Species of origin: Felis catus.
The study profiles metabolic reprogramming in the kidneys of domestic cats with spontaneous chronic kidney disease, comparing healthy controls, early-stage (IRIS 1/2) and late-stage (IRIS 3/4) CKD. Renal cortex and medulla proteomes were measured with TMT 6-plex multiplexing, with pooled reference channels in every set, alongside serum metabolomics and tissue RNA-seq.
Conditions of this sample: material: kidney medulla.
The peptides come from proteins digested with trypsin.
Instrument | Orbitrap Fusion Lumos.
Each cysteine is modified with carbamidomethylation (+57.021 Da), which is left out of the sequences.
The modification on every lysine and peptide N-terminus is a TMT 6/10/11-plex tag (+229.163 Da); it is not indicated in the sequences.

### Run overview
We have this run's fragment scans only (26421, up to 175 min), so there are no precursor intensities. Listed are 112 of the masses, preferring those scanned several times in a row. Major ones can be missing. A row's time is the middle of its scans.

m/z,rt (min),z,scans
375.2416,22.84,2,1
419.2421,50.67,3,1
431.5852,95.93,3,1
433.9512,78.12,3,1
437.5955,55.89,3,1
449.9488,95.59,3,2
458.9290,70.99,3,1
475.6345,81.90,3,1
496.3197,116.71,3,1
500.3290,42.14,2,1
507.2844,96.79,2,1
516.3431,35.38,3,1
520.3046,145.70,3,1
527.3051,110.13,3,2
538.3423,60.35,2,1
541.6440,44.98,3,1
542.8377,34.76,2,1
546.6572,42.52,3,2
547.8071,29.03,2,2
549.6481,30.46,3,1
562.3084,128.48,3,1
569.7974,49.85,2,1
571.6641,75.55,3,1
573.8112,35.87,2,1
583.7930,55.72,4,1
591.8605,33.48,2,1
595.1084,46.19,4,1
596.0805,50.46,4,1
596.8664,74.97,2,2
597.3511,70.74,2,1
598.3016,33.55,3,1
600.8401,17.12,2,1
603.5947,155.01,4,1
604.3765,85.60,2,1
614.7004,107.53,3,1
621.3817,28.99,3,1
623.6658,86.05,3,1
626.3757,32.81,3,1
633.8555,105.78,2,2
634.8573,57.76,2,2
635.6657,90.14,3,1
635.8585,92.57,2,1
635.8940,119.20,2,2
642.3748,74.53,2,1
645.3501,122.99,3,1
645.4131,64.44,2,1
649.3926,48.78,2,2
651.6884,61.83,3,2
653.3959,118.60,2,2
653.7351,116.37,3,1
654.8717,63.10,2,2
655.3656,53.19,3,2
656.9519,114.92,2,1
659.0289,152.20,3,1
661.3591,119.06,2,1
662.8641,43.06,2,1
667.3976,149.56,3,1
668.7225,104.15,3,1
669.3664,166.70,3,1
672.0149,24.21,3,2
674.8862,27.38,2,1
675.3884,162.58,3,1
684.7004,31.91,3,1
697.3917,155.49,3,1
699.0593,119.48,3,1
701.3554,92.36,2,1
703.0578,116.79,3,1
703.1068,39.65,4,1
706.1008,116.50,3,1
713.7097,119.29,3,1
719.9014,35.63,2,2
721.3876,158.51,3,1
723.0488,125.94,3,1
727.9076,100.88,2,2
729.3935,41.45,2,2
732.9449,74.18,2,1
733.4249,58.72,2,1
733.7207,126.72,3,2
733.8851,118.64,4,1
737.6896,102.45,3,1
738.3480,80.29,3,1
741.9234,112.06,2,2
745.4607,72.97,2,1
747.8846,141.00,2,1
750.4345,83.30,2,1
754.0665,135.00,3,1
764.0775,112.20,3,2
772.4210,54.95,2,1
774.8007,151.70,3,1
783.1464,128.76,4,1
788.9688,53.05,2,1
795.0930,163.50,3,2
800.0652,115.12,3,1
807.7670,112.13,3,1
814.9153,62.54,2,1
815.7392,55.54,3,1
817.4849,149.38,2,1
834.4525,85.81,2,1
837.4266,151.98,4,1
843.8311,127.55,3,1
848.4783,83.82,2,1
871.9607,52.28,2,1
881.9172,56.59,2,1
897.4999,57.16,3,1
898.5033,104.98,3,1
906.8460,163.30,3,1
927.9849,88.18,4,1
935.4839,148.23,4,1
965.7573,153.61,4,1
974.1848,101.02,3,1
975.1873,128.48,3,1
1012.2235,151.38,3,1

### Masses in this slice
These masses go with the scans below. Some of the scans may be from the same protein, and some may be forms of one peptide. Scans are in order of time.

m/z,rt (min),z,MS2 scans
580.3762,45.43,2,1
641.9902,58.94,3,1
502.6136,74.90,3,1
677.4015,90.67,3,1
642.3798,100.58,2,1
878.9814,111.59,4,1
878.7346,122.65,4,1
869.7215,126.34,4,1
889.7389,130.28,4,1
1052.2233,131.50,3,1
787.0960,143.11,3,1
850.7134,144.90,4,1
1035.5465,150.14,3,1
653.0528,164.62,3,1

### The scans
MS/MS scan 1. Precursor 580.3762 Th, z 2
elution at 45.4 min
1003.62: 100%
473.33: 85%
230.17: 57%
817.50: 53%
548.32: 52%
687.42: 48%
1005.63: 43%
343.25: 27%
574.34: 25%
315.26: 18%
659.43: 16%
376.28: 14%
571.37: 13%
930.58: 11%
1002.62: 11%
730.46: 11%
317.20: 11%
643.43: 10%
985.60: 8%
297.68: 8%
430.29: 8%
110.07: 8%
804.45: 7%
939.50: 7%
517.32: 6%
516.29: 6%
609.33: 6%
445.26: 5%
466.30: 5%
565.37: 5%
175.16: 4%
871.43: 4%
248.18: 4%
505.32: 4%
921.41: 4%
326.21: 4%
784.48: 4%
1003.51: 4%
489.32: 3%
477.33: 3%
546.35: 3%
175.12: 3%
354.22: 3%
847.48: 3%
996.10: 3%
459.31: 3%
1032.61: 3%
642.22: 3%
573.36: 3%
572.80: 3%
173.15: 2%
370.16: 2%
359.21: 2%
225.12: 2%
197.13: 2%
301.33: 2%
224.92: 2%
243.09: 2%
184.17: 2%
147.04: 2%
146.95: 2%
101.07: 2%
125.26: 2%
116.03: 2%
Match: LSSGLPK 65%; LSSGPLK 10%; none of these 25%
Ion assignments, assuming the first:
ion	m/z
y1+	376.28
y2+	473.33
y4+	643.43
y5+	730.46
y6+	817.50
b1+	343.25
b2+	430.29
b3+	517.32
b4+	574.34
b5+	687.42
b6+	784.48
a1+	315.26
a3+	489.32
a4+	546.35
a5+	659.43
prec-H2O++	571.37
whole tag	230.17

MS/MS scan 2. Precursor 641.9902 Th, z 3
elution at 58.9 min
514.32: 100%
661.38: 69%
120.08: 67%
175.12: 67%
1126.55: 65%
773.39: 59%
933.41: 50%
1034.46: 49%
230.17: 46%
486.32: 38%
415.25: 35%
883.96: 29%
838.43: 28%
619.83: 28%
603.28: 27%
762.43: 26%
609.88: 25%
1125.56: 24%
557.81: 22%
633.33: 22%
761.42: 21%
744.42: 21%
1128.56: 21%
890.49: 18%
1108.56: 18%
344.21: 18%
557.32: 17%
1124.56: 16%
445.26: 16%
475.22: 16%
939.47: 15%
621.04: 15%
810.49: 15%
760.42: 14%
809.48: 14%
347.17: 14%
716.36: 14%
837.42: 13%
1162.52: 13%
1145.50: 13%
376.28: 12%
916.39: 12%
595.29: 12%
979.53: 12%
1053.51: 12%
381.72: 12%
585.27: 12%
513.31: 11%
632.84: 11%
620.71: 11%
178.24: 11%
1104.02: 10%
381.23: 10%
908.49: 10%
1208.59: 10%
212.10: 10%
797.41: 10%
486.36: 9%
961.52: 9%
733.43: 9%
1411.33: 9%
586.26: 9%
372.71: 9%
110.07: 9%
Match: ANVFTQTCGLQQGDR 98%
Protein: medium-chain acyl-CoA ligase (ACSM1, A0ABI7Z394)
Ion assignments:
ion	m/z
y1+	175.12
y3+	347.17
y4+	475.22
y5+	603.28
y6+	716.36
y7+	773.39
y8+	933.41
y9+	1034.46
y10+	1162.52
b2+	415.25
b3+	514.32
b4+	661.38
b5+	762.43
b6+	890.49
b9+	1208.59
y5-H2O+	585.27
y5-NH3+	586.26
y8-NH3+	916.39
y10-NH3+	1145.50
b5-H2O+	744.42
a3+	486.32
Imm-F	120.08
whole tag	230.17

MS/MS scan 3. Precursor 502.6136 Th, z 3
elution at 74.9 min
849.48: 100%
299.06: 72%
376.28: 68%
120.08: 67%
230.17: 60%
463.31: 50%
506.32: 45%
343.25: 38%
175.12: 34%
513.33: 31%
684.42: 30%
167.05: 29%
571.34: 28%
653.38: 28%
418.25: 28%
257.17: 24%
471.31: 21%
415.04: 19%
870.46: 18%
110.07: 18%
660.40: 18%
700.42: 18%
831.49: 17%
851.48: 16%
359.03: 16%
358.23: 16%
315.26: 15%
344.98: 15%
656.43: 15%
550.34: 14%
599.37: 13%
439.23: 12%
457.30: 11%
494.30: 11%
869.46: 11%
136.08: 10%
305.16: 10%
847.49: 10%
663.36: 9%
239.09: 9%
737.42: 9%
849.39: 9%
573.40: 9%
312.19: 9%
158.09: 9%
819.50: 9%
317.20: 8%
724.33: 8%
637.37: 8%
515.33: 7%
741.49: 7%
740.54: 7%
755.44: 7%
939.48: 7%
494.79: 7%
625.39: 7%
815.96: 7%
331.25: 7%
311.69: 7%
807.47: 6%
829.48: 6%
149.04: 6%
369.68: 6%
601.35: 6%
Match: IYFTDSSSK 99%
Protein: Adipocyte plasma membrane-associated protein (APMAP, A0ABI7VY13)
Ion assignments:
ion	m/z
y1+	376.28
y2+	463.31
y3+	550.34
y4+	637.37
b1+	343.25
b2+	506.32
b3+	653.38
b5+	869.46
a1+	315.26
a3+	625.39
Imm-F	120.08
Imm-Y	136.08
whole tag	230.17

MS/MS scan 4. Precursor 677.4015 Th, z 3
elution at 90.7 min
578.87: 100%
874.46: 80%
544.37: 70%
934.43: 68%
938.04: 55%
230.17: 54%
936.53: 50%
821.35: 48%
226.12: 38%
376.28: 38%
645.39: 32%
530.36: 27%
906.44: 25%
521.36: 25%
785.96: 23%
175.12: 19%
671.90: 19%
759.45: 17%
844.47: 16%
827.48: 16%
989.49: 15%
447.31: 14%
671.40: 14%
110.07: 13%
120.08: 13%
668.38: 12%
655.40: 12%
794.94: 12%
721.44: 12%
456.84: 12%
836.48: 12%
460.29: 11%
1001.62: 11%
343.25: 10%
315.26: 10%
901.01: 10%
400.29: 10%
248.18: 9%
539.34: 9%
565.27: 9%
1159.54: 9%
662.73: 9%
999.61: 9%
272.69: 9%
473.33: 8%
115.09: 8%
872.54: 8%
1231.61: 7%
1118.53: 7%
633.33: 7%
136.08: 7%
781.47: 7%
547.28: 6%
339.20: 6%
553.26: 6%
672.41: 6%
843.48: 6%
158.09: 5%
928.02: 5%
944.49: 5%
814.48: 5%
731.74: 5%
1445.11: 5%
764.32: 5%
Match: IVKLEN[Deamidated]GEVETIAR 99%
Protein: Adipocyte plasma membrane-associated protein (APMAP, A0ABI7VY13)
Ion assignments:
ion	m/z
y1+	175.12
y4+	460.29
y8+	874.46
y9+	989.49
y10+	1118.53
y11+	1231.61
y12++	794.94
y13++	844.47
b1+	343.25
b3++	400.29
b4++	456.84
b5++	521.36
b6++	578.87
b8++	671.90
b9++	721.44
b10++	785.96
b11++	836.48
y1-NH3+	158.09
b11-H2O++	827.48
a1+	315.26
prec-H2O+++	671.40
whole tag	230.17

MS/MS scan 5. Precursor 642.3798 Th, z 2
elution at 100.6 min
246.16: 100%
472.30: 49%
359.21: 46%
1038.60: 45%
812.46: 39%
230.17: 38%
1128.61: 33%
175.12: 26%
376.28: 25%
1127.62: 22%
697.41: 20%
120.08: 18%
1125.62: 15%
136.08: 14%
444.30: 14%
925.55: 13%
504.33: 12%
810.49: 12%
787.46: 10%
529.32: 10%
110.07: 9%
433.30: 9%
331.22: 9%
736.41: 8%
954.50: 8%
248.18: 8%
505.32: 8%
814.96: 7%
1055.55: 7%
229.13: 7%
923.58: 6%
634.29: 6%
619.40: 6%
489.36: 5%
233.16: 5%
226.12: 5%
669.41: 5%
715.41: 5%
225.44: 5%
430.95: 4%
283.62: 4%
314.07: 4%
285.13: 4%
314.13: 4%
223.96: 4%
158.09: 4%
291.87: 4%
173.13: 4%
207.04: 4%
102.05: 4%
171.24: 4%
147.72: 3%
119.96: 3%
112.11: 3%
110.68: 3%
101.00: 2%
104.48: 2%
Match: EIPQLLDAR 99%
Protein: Neutral cholesterol ester hydrolase 1 (NCEH1, A0ABI7WPK8)
Ion assignments:
ion	m/z
y1+	175.12
y2+	246.16
y6+	715.41
y7+	812.46
y8+	925.55
b1+	359.21
b2+	472.30
b4+	697.41
b5+	810.49
b6+	923.58
b7+	1038.60
y1-NH3+	158.09
y2-NH3+	229.13
a1+	331.22
a2+	444.30
a4+	669.41
int. PQ	226.12
Imm-E	102.05
whole tag	230.17

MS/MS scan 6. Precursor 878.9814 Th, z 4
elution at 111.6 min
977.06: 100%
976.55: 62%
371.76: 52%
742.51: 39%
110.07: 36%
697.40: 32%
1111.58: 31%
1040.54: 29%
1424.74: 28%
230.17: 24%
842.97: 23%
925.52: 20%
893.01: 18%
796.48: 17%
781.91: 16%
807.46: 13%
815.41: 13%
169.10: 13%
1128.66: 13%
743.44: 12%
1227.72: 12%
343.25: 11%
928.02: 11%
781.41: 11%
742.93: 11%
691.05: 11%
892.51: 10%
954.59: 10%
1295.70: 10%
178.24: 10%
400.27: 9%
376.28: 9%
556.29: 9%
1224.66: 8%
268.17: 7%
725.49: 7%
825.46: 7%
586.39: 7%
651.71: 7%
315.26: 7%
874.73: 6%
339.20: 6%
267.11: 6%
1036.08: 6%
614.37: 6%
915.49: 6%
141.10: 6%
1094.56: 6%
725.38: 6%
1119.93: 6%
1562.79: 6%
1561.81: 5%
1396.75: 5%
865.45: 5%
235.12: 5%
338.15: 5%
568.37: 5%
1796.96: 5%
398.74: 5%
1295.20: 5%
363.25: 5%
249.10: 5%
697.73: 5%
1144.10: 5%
Match: IGPAEVEN[Deamidated]ALAEHPAVAESAVVSSPDPIRK 99%
Protein: medium-chain acyl-CoA ligase (ACSM1, A0ABI7Z394)
Ion assignments:
ion	m/z
y1+	376.28
y4+	742.51
y4++	371.76
y6+	954.59
y8+	1128.66
y9+	1227.72
y9++	614.37
y12++	742.93
y13++	807.46
y14++	842.97
y15++	892.51
y16++	928.02
y17++	976.55
b1+	343.25
b2+	400.27
b4+	568.37
b5+	697.40
b6+	796.48
b7+	925.52
b8+	1040.54
b9+	1111.58
b10+	1224.66
b11+	1295.70
b12+	1424.74
b13+	1561.81
b13++	781.41
b15++	865.45
y4-NH3+	725.49
y4-NH3++	363.25
y18-H2O++	1036.08
b9-NH3+	1094.56
a1+	315.26
a12+	1396.75
int. PA-CO	141.10
int. PA	169.10
int. HP	235.12
int. EH-H2O	249.10
int. EH	267.11
int. PAV	268.17
int. AEH	338.15
int. PAVA	339.20
Imm-H	110.07
whole tag	230.17
y12++ M+1	743.44
b13++ M+1	781.91
y15++ M+1	893.01
y17++ M+1	977.06

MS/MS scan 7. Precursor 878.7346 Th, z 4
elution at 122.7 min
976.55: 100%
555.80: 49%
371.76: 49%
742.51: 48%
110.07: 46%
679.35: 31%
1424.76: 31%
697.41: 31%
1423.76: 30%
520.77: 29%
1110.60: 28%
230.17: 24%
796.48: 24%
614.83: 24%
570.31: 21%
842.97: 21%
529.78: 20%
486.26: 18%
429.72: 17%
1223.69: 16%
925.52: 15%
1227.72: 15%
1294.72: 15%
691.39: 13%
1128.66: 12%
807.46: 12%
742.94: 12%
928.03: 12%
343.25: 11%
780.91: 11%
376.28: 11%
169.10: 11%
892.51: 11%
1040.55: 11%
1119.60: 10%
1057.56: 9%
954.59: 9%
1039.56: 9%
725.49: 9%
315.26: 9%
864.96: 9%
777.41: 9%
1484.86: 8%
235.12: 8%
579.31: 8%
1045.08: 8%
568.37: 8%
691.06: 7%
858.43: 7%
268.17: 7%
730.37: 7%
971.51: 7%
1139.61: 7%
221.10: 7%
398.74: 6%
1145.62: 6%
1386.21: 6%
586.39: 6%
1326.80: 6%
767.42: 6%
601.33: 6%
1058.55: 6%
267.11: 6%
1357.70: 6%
Relative to scan 6, the neutral mass is about 0.99 Da lighter. Shared peaks include that scan's y8+, y9+, y12++, y13++, y14++, y15++, y16++ and y17++. Moved by the same mass: scan 6's b8+ to 1039.56, b9+ to 1110.60, b10+ to 1223.69, b11+ to 1294.72, b12+ to 1423.76.
Match: IGPAEVENALAEHPAVAESAVVSSPDPIRK 99%
Protein: medium-chain acyl-CoA ligase (ACSM1, A0ABI7Z394)
Ion assignments:
ion	m/z
y1+	376.28
y4+	742.51
y4++	371.76
y6+	954.59
y8+	1128.66
y9+	1227.72
y10+	1326.80
y12+	1484.86
y12++	742.94
y13++	807.46
y14++	842.97
y15++	892.51
y16++	928.03
y17++	976.55
y18++	1045.08
b1+	343.25
b4+	568.37
b5+	697.41
b6+	796.48
b7+	925.52
b8+	1039.56
b9+	1110.60
b10+	1223.69
b11+	1294.72
b12+	1423.76
b13++	780.91
b15++	864.96
y4-NH3+	725.49
a1+	315.26
int. PA	169.10
int. HP	235.12
int. EH	267.11
int. PAV	268.17
Imm-H	110.07
whole tag	230.17
b8+ M+1	1040.55
b12+ M+1	1424.76

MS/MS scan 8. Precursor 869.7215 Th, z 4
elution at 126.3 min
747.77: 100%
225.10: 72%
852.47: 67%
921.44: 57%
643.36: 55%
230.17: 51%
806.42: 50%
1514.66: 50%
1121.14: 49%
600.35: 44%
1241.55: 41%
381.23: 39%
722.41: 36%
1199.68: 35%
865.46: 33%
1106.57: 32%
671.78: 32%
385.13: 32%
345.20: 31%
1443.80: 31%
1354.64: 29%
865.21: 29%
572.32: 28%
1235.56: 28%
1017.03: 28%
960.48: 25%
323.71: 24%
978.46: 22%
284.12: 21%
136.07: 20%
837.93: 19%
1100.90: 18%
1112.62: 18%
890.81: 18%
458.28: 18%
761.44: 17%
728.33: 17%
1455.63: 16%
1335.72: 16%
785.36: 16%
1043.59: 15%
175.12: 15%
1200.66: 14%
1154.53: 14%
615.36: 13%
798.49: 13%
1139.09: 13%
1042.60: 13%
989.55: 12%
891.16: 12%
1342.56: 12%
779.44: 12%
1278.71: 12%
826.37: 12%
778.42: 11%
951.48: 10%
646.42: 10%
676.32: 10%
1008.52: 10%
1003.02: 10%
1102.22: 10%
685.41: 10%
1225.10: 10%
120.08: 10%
Match: DINAYN[Deamidated]GQEPTEKLPFPIIDDKNR 99%
Protein: Peroxiredoxin-6 (PRDX6, A0ABI7WDJ7)
Ion assignments:
ion	m/z
y1+	175.12
y3+	646.42
y3++	323.71
y4+	761.44
y4++	381.23
y6+	989.55
y8+	1199.68
y8++	600.35
y10+	1443.80
y10++	722.41
y15++	1121.14
y15+++	747.77
y18+++	852.47
y19++	1335.72
y19+++	890.81
b1+	345.20
b2+	458.28
b3+	572.32
b4+	643.36
b5+	806.42
b6+	921.44
b7+	978.46
b9+	1235.56
b13++	960.48
b14++	1017.03
b16++	1139.09
b13-H2O++	951.48
b14-NH3++	1008.52
a4+	615.36
a5+	778.42
prec-H2O++++	865.21
prec-NH3++++	865.46
int. PTEK	685.41
int. PTEKL	798.49
Imm-F	120.08
Imm-Y	136.07
whole tag	230.17

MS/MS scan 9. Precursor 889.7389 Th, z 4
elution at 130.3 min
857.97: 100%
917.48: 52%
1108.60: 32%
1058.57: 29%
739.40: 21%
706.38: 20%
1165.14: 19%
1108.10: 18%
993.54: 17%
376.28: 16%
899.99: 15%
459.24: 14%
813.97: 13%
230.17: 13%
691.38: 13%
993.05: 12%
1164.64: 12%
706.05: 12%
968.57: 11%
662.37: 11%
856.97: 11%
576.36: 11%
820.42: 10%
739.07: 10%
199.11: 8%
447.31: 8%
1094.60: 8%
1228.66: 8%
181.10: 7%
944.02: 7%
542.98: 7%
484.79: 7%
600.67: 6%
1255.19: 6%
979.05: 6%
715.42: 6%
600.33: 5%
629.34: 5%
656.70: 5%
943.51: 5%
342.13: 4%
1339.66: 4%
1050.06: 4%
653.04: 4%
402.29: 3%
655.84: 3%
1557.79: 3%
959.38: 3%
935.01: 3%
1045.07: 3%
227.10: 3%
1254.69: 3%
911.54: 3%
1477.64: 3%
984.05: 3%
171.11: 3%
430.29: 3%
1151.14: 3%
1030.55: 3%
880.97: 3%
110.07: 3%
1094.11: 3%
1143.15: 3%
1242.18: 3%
Match: RVATPVDWKDGDSVMVLPTIPEDEAK 99%
Protein: Peroxiredoxin-6 (PRDX6, A0ABI7WDJ7)
Ion assignments:
ion	m/z
y1+	376.28
y2+	447.31
y3+	576.36
y4+	691.38
y5+	820.42
y6+	917.48
y6++	459.24
y7+	1030.55
y9+	1228.66
b7+	968.57
b7++	484.79
b10++	813.97
b10+++	542.98
b12++	899.99
b12+++	600.33
b13++	943.51
b13+++	629.34
b14++	993.05
b14+++	662.37
b15++	1058.57
b15+++	706.05
b16++	1108.10
b16+++	739.07
b17++	1164.64
y2-NH3+	430.29
b13-NH3++	935.01
b14-H2O++	984.05
b15-NH3++	1050.06
b19-H2O++	1254.69
int. VA	171.11
int. TP-H2O	181.10
int. TP	199.11
int. PE	227.10
int. PED	342.13
whole tag	230.17
b12+++ M+1	600.67
b15+++ M+1	706.38
b16+++ M+1	739.40
b13++ M+1	944.02
b14++ M+1	993.54
b16++ M+1	1108.60
b17++ M+1	1165.14
b19-H2O++ M+1	1255.19

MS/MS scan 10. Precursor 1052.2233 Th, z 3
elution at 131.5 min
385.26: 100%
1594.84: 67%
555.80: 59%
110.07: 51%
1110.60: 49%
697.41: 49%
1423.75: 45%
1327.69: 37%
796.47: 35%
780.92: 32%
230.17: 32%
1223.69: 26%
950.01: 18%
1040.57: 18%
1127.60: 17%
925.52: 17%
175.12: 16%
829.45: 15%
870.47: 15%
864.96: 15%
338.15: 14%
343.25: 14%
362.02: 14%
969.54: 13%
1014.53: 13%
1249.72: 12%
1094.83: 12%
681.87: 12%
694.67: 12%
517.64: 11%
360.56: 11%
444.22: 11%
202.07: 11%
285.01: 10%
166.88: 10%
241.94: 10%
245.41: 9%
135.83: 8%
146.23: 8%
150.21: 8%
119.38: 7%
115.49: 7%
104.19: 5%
Compared with scan 7, this peptide measures about 357.26 Da lighter. Shared peaks include scan 7's b5+, b6+, b7+, b9+, b10+, b12+, b13++ and b15++. Moved by the same mass: scan 7's y4+ to 385.26 (y3+ here), y9+ to 870.47 (y8+ here), y10+ to 969.54 (y9+ here), y12+ to 1127.60 (y11+ here).
Match: IGPAEVENALAEHPAVAESAVVSSPDPIR 99%
Protein: medium-chain acyl-CoA ligase (ACSM1, A0ABI7Z394)
Ion assignments:
ion	m/z
y1+	175.12
y3+	385.26
y8+	870.47
y9+	969.54
y10+	1040.57
y11+	1127.60
y13+	1327.69
y16+	1594.84
b1+	343.25
b5+	697.41
b6+	796.47
b7+	925.52
b9+	1110.60
b10+	1223.69
b12+	1423.75
b13++	780.92
b14++	829.45
b15++	864.96
b17++	950.01
b18++	1014.53
int. AEH	338.15
Imm-H	110.07
whole tag	230.17

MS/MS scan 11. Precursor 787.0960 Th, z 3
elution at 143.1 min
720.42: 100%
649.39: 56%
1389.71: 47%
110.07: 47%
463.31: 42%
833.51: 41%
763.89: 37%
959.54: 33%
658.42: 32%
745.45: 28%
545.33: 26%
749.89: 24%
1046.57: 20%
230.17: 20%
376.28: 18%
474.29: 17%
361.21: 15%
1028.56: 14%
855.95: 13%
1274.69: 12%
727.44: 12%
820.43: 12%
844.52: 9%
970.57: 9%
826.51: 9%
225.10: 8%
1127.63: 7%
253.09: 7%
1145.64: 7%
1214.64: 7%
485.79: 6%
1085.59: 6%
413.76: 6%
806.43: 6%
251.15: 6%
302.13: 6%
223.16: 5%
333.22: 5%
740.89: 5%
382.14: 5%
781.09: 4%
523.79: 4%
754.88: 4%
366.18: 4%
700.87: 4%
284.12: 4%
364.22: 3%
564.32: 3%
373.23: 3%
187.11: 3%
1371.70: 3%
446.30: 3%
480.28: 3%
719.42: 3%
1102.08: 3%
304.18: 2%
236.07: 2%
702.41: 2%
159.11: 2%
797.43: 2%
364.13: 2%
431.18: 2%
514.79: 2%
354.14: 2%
Match: MIALSVDSVEDHLAWSK 99%
Protein: Peroxiredoxin-6 (PRDX6, A0ABI7WDJ7)
Ion assignments:
ion	m/z
y1+	376.28
y2+	463.31
y3+	649.39
y4+	720.42
y5+	833.51
y6+	970.57
y6++	485.79
y7+	1085.59
y8+	1214.64
y10++	700.87
b1+	361.21
b2+	474.29
b3+	545.33
b4+	658.42
b5+	745.45
b6+	844.52
b7+	959.54
b8+	1046.57
b9+	1145.64
b10+	1274.69
b11+	1389.71
b12++	763.89
b13++	820.43
b14++	855.95
y2-H2O++	223.16
y4-H2O+	702.41
b5-H2O+	727.44
b6-H2O+	826.51
b8-H2O+	1028.56
b9-H2O+	1127.63
b11-H2O+	1371.70
b12-H2O++	754.88
a1+	333.22
a2+	446.30
prec-H2O+++	781.09
int. SV-CO	159.11
int. SV	187.11
int. DH-CO	225.10
int. HL	251.15
int. DH	253.09
int. SVD-H2O	284.12
int. SVD	302.13
int. EDH-H2O	364.13
int. DHL	366.18
int. EDH	382.14
int. DSVE	431.18
Imm-H	110.07
whole tag	230.17

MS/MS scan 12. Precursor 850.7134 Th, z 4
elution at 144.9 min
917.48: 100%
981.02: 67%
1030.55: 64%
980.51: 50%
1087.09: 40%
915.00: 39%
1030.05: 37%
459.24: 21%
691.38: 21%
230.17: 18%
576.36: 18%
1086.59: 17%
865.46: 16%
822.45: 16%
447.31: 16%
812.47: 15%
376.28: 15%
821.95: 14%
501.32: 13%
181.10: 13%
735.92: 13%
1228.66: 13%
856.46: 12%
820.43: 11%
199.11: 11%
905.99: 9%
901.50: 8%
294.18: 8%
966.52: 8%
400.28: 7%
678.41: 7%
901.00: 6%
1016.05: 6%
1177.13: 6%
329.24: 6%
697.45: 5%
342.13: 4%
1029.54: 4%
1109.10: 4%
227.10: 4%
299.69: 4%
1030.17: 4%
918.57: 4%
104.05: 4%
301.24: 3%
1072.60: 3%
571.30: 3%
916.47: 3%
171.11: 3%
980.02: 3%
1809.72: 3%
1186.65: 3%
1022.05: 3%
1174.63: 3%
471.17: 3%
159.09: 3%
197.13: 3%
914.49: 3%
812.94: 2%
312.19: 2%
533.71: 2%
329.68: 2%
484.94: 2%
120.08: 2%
Relative to scan 9, this peptide measures about 156.10 Da lighter. Recurring here: that scan's y2+, y3+, y4+, y5+, y6+, y6++, y7+ and y9+. Moved by the same mass, divided by the ion's charge: scan 9's b7+ to 812.47 (b6+ here), b10++ to 735.92 (b9++ here), b12++ to 821.95 (b11++ here), b13++ to 865.46 (b12++ here), b14++ to 915.00 (b13++ here).
Match: VATPVDWKDGDSVMVLPTIPEDEAK 99%
Protein: Peroxiredoxin-6 (PRDX6, A0ABI7WDJ7)
Ion assignments:
ion	m/z
y1+	376.28
y2+	447.31
y3+	576.36
y4+	691.38
y5+	820.43
y6+	917.48
y6++	459.24
y7+	1030.55
y9+	1228.66
b1+	329.24
b2+	400.28
b3+	501.32
b5+	697.45
b6+	812.47
b8++	678.41
b9++	735.92
b11++	821.95
b12++	865.46
b13++	915.00
b14++	980.51
b15++	1030.05
b16++	1086.59
b11-H2O++	812.94
b12-H2O++	856.46
b13-H2O++	905.99
b18-NH3++	1177.13
a1+	301.24
int. TP-CO	171.11
int. TP-H2O	181.10
int. PV	197.13
int. TP	199.11
int. PE	227.10
int. LPT-H2O	294.18
int. LPT	312.19
int. PED	342.13
int. PEDE	471.17
Imm-M	104.05
Imm-W	159.09
whole tag	230.17
b11++ M+1	822.45
b14++ M+1	981.02
b16++ M+1	1087.09

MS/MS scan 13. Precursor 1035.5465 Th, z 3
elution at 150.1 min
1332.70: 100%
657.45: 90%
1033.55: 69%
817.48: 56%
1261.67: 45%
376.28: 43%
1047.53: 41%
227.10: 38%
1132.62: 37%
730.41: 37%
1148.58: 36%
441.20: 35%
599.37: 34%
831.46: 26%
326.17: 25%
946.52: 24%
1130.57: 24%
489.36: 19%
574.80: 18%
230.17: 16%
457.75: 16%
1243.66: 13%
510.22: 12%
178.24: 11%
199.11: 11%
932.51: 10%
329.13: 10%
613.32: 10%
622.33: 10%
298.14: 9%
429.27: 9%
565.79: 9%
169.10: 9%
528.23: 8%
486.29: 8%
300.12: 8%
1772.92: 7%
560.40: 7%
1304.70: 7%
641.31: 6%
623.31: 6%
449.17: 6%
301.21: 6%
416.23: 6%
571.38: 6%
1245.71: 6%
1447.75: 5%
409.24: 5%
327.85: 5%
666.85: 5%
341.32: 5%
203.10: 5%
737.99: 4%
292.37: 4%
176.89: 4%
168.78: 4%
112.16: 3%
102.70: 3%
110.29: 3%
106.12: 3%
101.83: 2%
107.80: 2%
Match: AQGIMTTDTLAPEVDSLVSECPALK 99%
Protein: medium-chain acyl-CoA ligase (ACSM1, A0ABI7Z394)
Ion assignments:
ion	m/z
y1+	376.28
y2+	489.36
y3+	560.40
y4+	657.45
y5+	817.48
y5++	409.24
y6+	946.52
y7+	1033.55
y8+	1132.62
y9+	1245.71
b1+	301.21
b2+	429.27
b3+	486.29
b4+	599.37
b5+	730.41
b6+	831.46
b7+	932.51
b8+	1047.53
b9+	1148.58
b10+	1261.67
b11+	1332.70
b9-H2O+	1130.57
b10-H2O+	1243.66
a4+	571.38
a11+	1304.70
int. AP	169.10
int. PE-CO	199.11
int. TT	203.10
int. PE	227.10
int. APE	298.14
int. PEV	326.17
int. CPA	329.13
int. PEVD	441.20
int. MTTD	449.17
int. PEVDS	528.23
int. PEVDSL	641.31
whole tag	230.17

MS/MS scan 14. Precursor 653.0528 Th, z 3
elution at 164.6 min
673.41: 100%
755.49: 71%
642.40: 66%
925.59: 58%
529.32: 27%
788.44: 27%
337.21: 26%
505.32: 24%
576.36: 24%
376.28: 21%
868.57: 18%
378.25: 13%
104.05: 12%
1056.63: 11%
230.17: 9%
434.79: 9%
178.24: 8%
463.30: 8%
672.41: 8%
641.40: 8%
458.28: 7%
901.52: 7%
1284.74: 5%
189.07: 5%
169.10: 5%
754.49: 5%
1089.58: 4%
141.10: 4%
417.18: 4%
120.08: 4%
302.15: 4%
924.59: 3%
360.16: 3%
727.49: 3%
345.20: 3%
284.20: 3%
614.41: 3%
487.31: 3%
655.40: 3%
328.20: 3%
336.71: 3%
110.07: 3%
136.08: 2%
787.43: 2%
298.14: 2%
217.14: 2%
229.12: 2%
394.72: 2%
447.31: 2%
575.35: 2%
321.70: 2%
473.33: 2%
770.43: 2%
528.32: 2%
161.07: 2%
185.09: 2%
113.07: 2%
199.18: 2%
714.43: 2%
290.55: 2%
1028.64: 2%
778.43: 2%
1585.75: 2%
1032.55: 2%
Match: DLAILLGMLDPAEK 99%
Protein: Peroxiredoxin-6 (PRDX6, A0ABI7WDJ7)
Ion assignments:
ion	m/z
y1+	376.28
y2+	505.32
y3+	576.36
y4+	673.41
y4++	337.21
y5+	788.44
y5++	394.72
y6+	901.52
y7+	1032.55
y8+	1089.58
b1+	345.20
b2+	458.28
b3+	529.32
b4+	642.40
b5+	755.49
b6+	868.57
b7+	925.59
b8+	1056.63
b10+	1284.74
y2-H2O+	487.31
y4-H2O+	655.40
y4-H2O++	328.20
y5-H2O+	770.43
a4+	614.41
a5+	727.49
a8+	1028.64
int. PA-CO	141.10
int. GM-CO	161.07
int. PA	169.10
int. GM	189.07
int. LD	229.12
int. LLG	284.20
int. PAE	298.14
int. LGM	302.15
int. MLD	360.16
int. GMLD	417.18
Imm-M	104.05
whole tag	230.17

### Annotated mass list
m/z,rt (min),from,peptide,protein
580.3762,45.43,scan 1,LSSGLPK (uncertain),-
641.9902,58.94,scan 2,ANVFTQTCGLQQGDR,ACSM1
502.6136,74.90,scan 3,IYFTDSSSK,APMAP
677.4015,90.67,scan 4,IVKLEN[Deamidated]GEVETIAR,APMAP
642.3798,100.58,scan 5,EIPQLLDAR,NCEH1
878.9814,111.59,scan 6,IGPAEVEN[Deamidated]ALAEHPAVAESAVVSSPDPIRK,ACSM1
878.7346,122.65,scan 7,IGPAEVENALAEHPAVAESAVVSSPDPIRK,ACSM1
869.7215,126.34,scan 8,DINAYN[Deamidated]GQEPTEKLPFPIIDDKNR,PRDX6
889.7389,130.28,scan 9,RVATPVDWKDGDSVMVLPTIPEDEAK,PRDX6
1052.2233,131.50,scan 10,IGPAEVENALAEHPAVAESAVVSSPDPIR,ACSM1
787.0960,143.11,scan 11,MIALSVDSVEDHLAWSK,PRDX6
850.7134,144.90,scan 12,VATPVDWKDGDSVMVLPTIPEDEAK,PRDX6
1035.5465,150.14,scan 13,AQGIMTTDTLAPEVDSLVSECPALK,ACSM1
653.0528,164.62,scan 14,DLAILLGMLDPAEK,PRDX6

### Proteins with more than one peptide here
- Scans 2, 6, 7, 10 and 13: 4 peptides of medium-chain acyl-CoA ligase (ACSM1, A0ABI7Z394). These scans cover residues 99-113, 159-183 and 479-508 of its 577 residues.
- Scans 3 and 4: 2 peptides of Adipocyte plasma membrane-associated protein (APMAP, A0ABI7VY13). These scans cover residues 192-205 and 283-291 of its 487 residues.
- Scans 8, 9, 11, 12 and 14: 5 peptides of Peroxiredoxin-6 (PRDX6, A0ABI7WDJ7). These scans cover residues 68-122 and 174-199 of its 224 residues.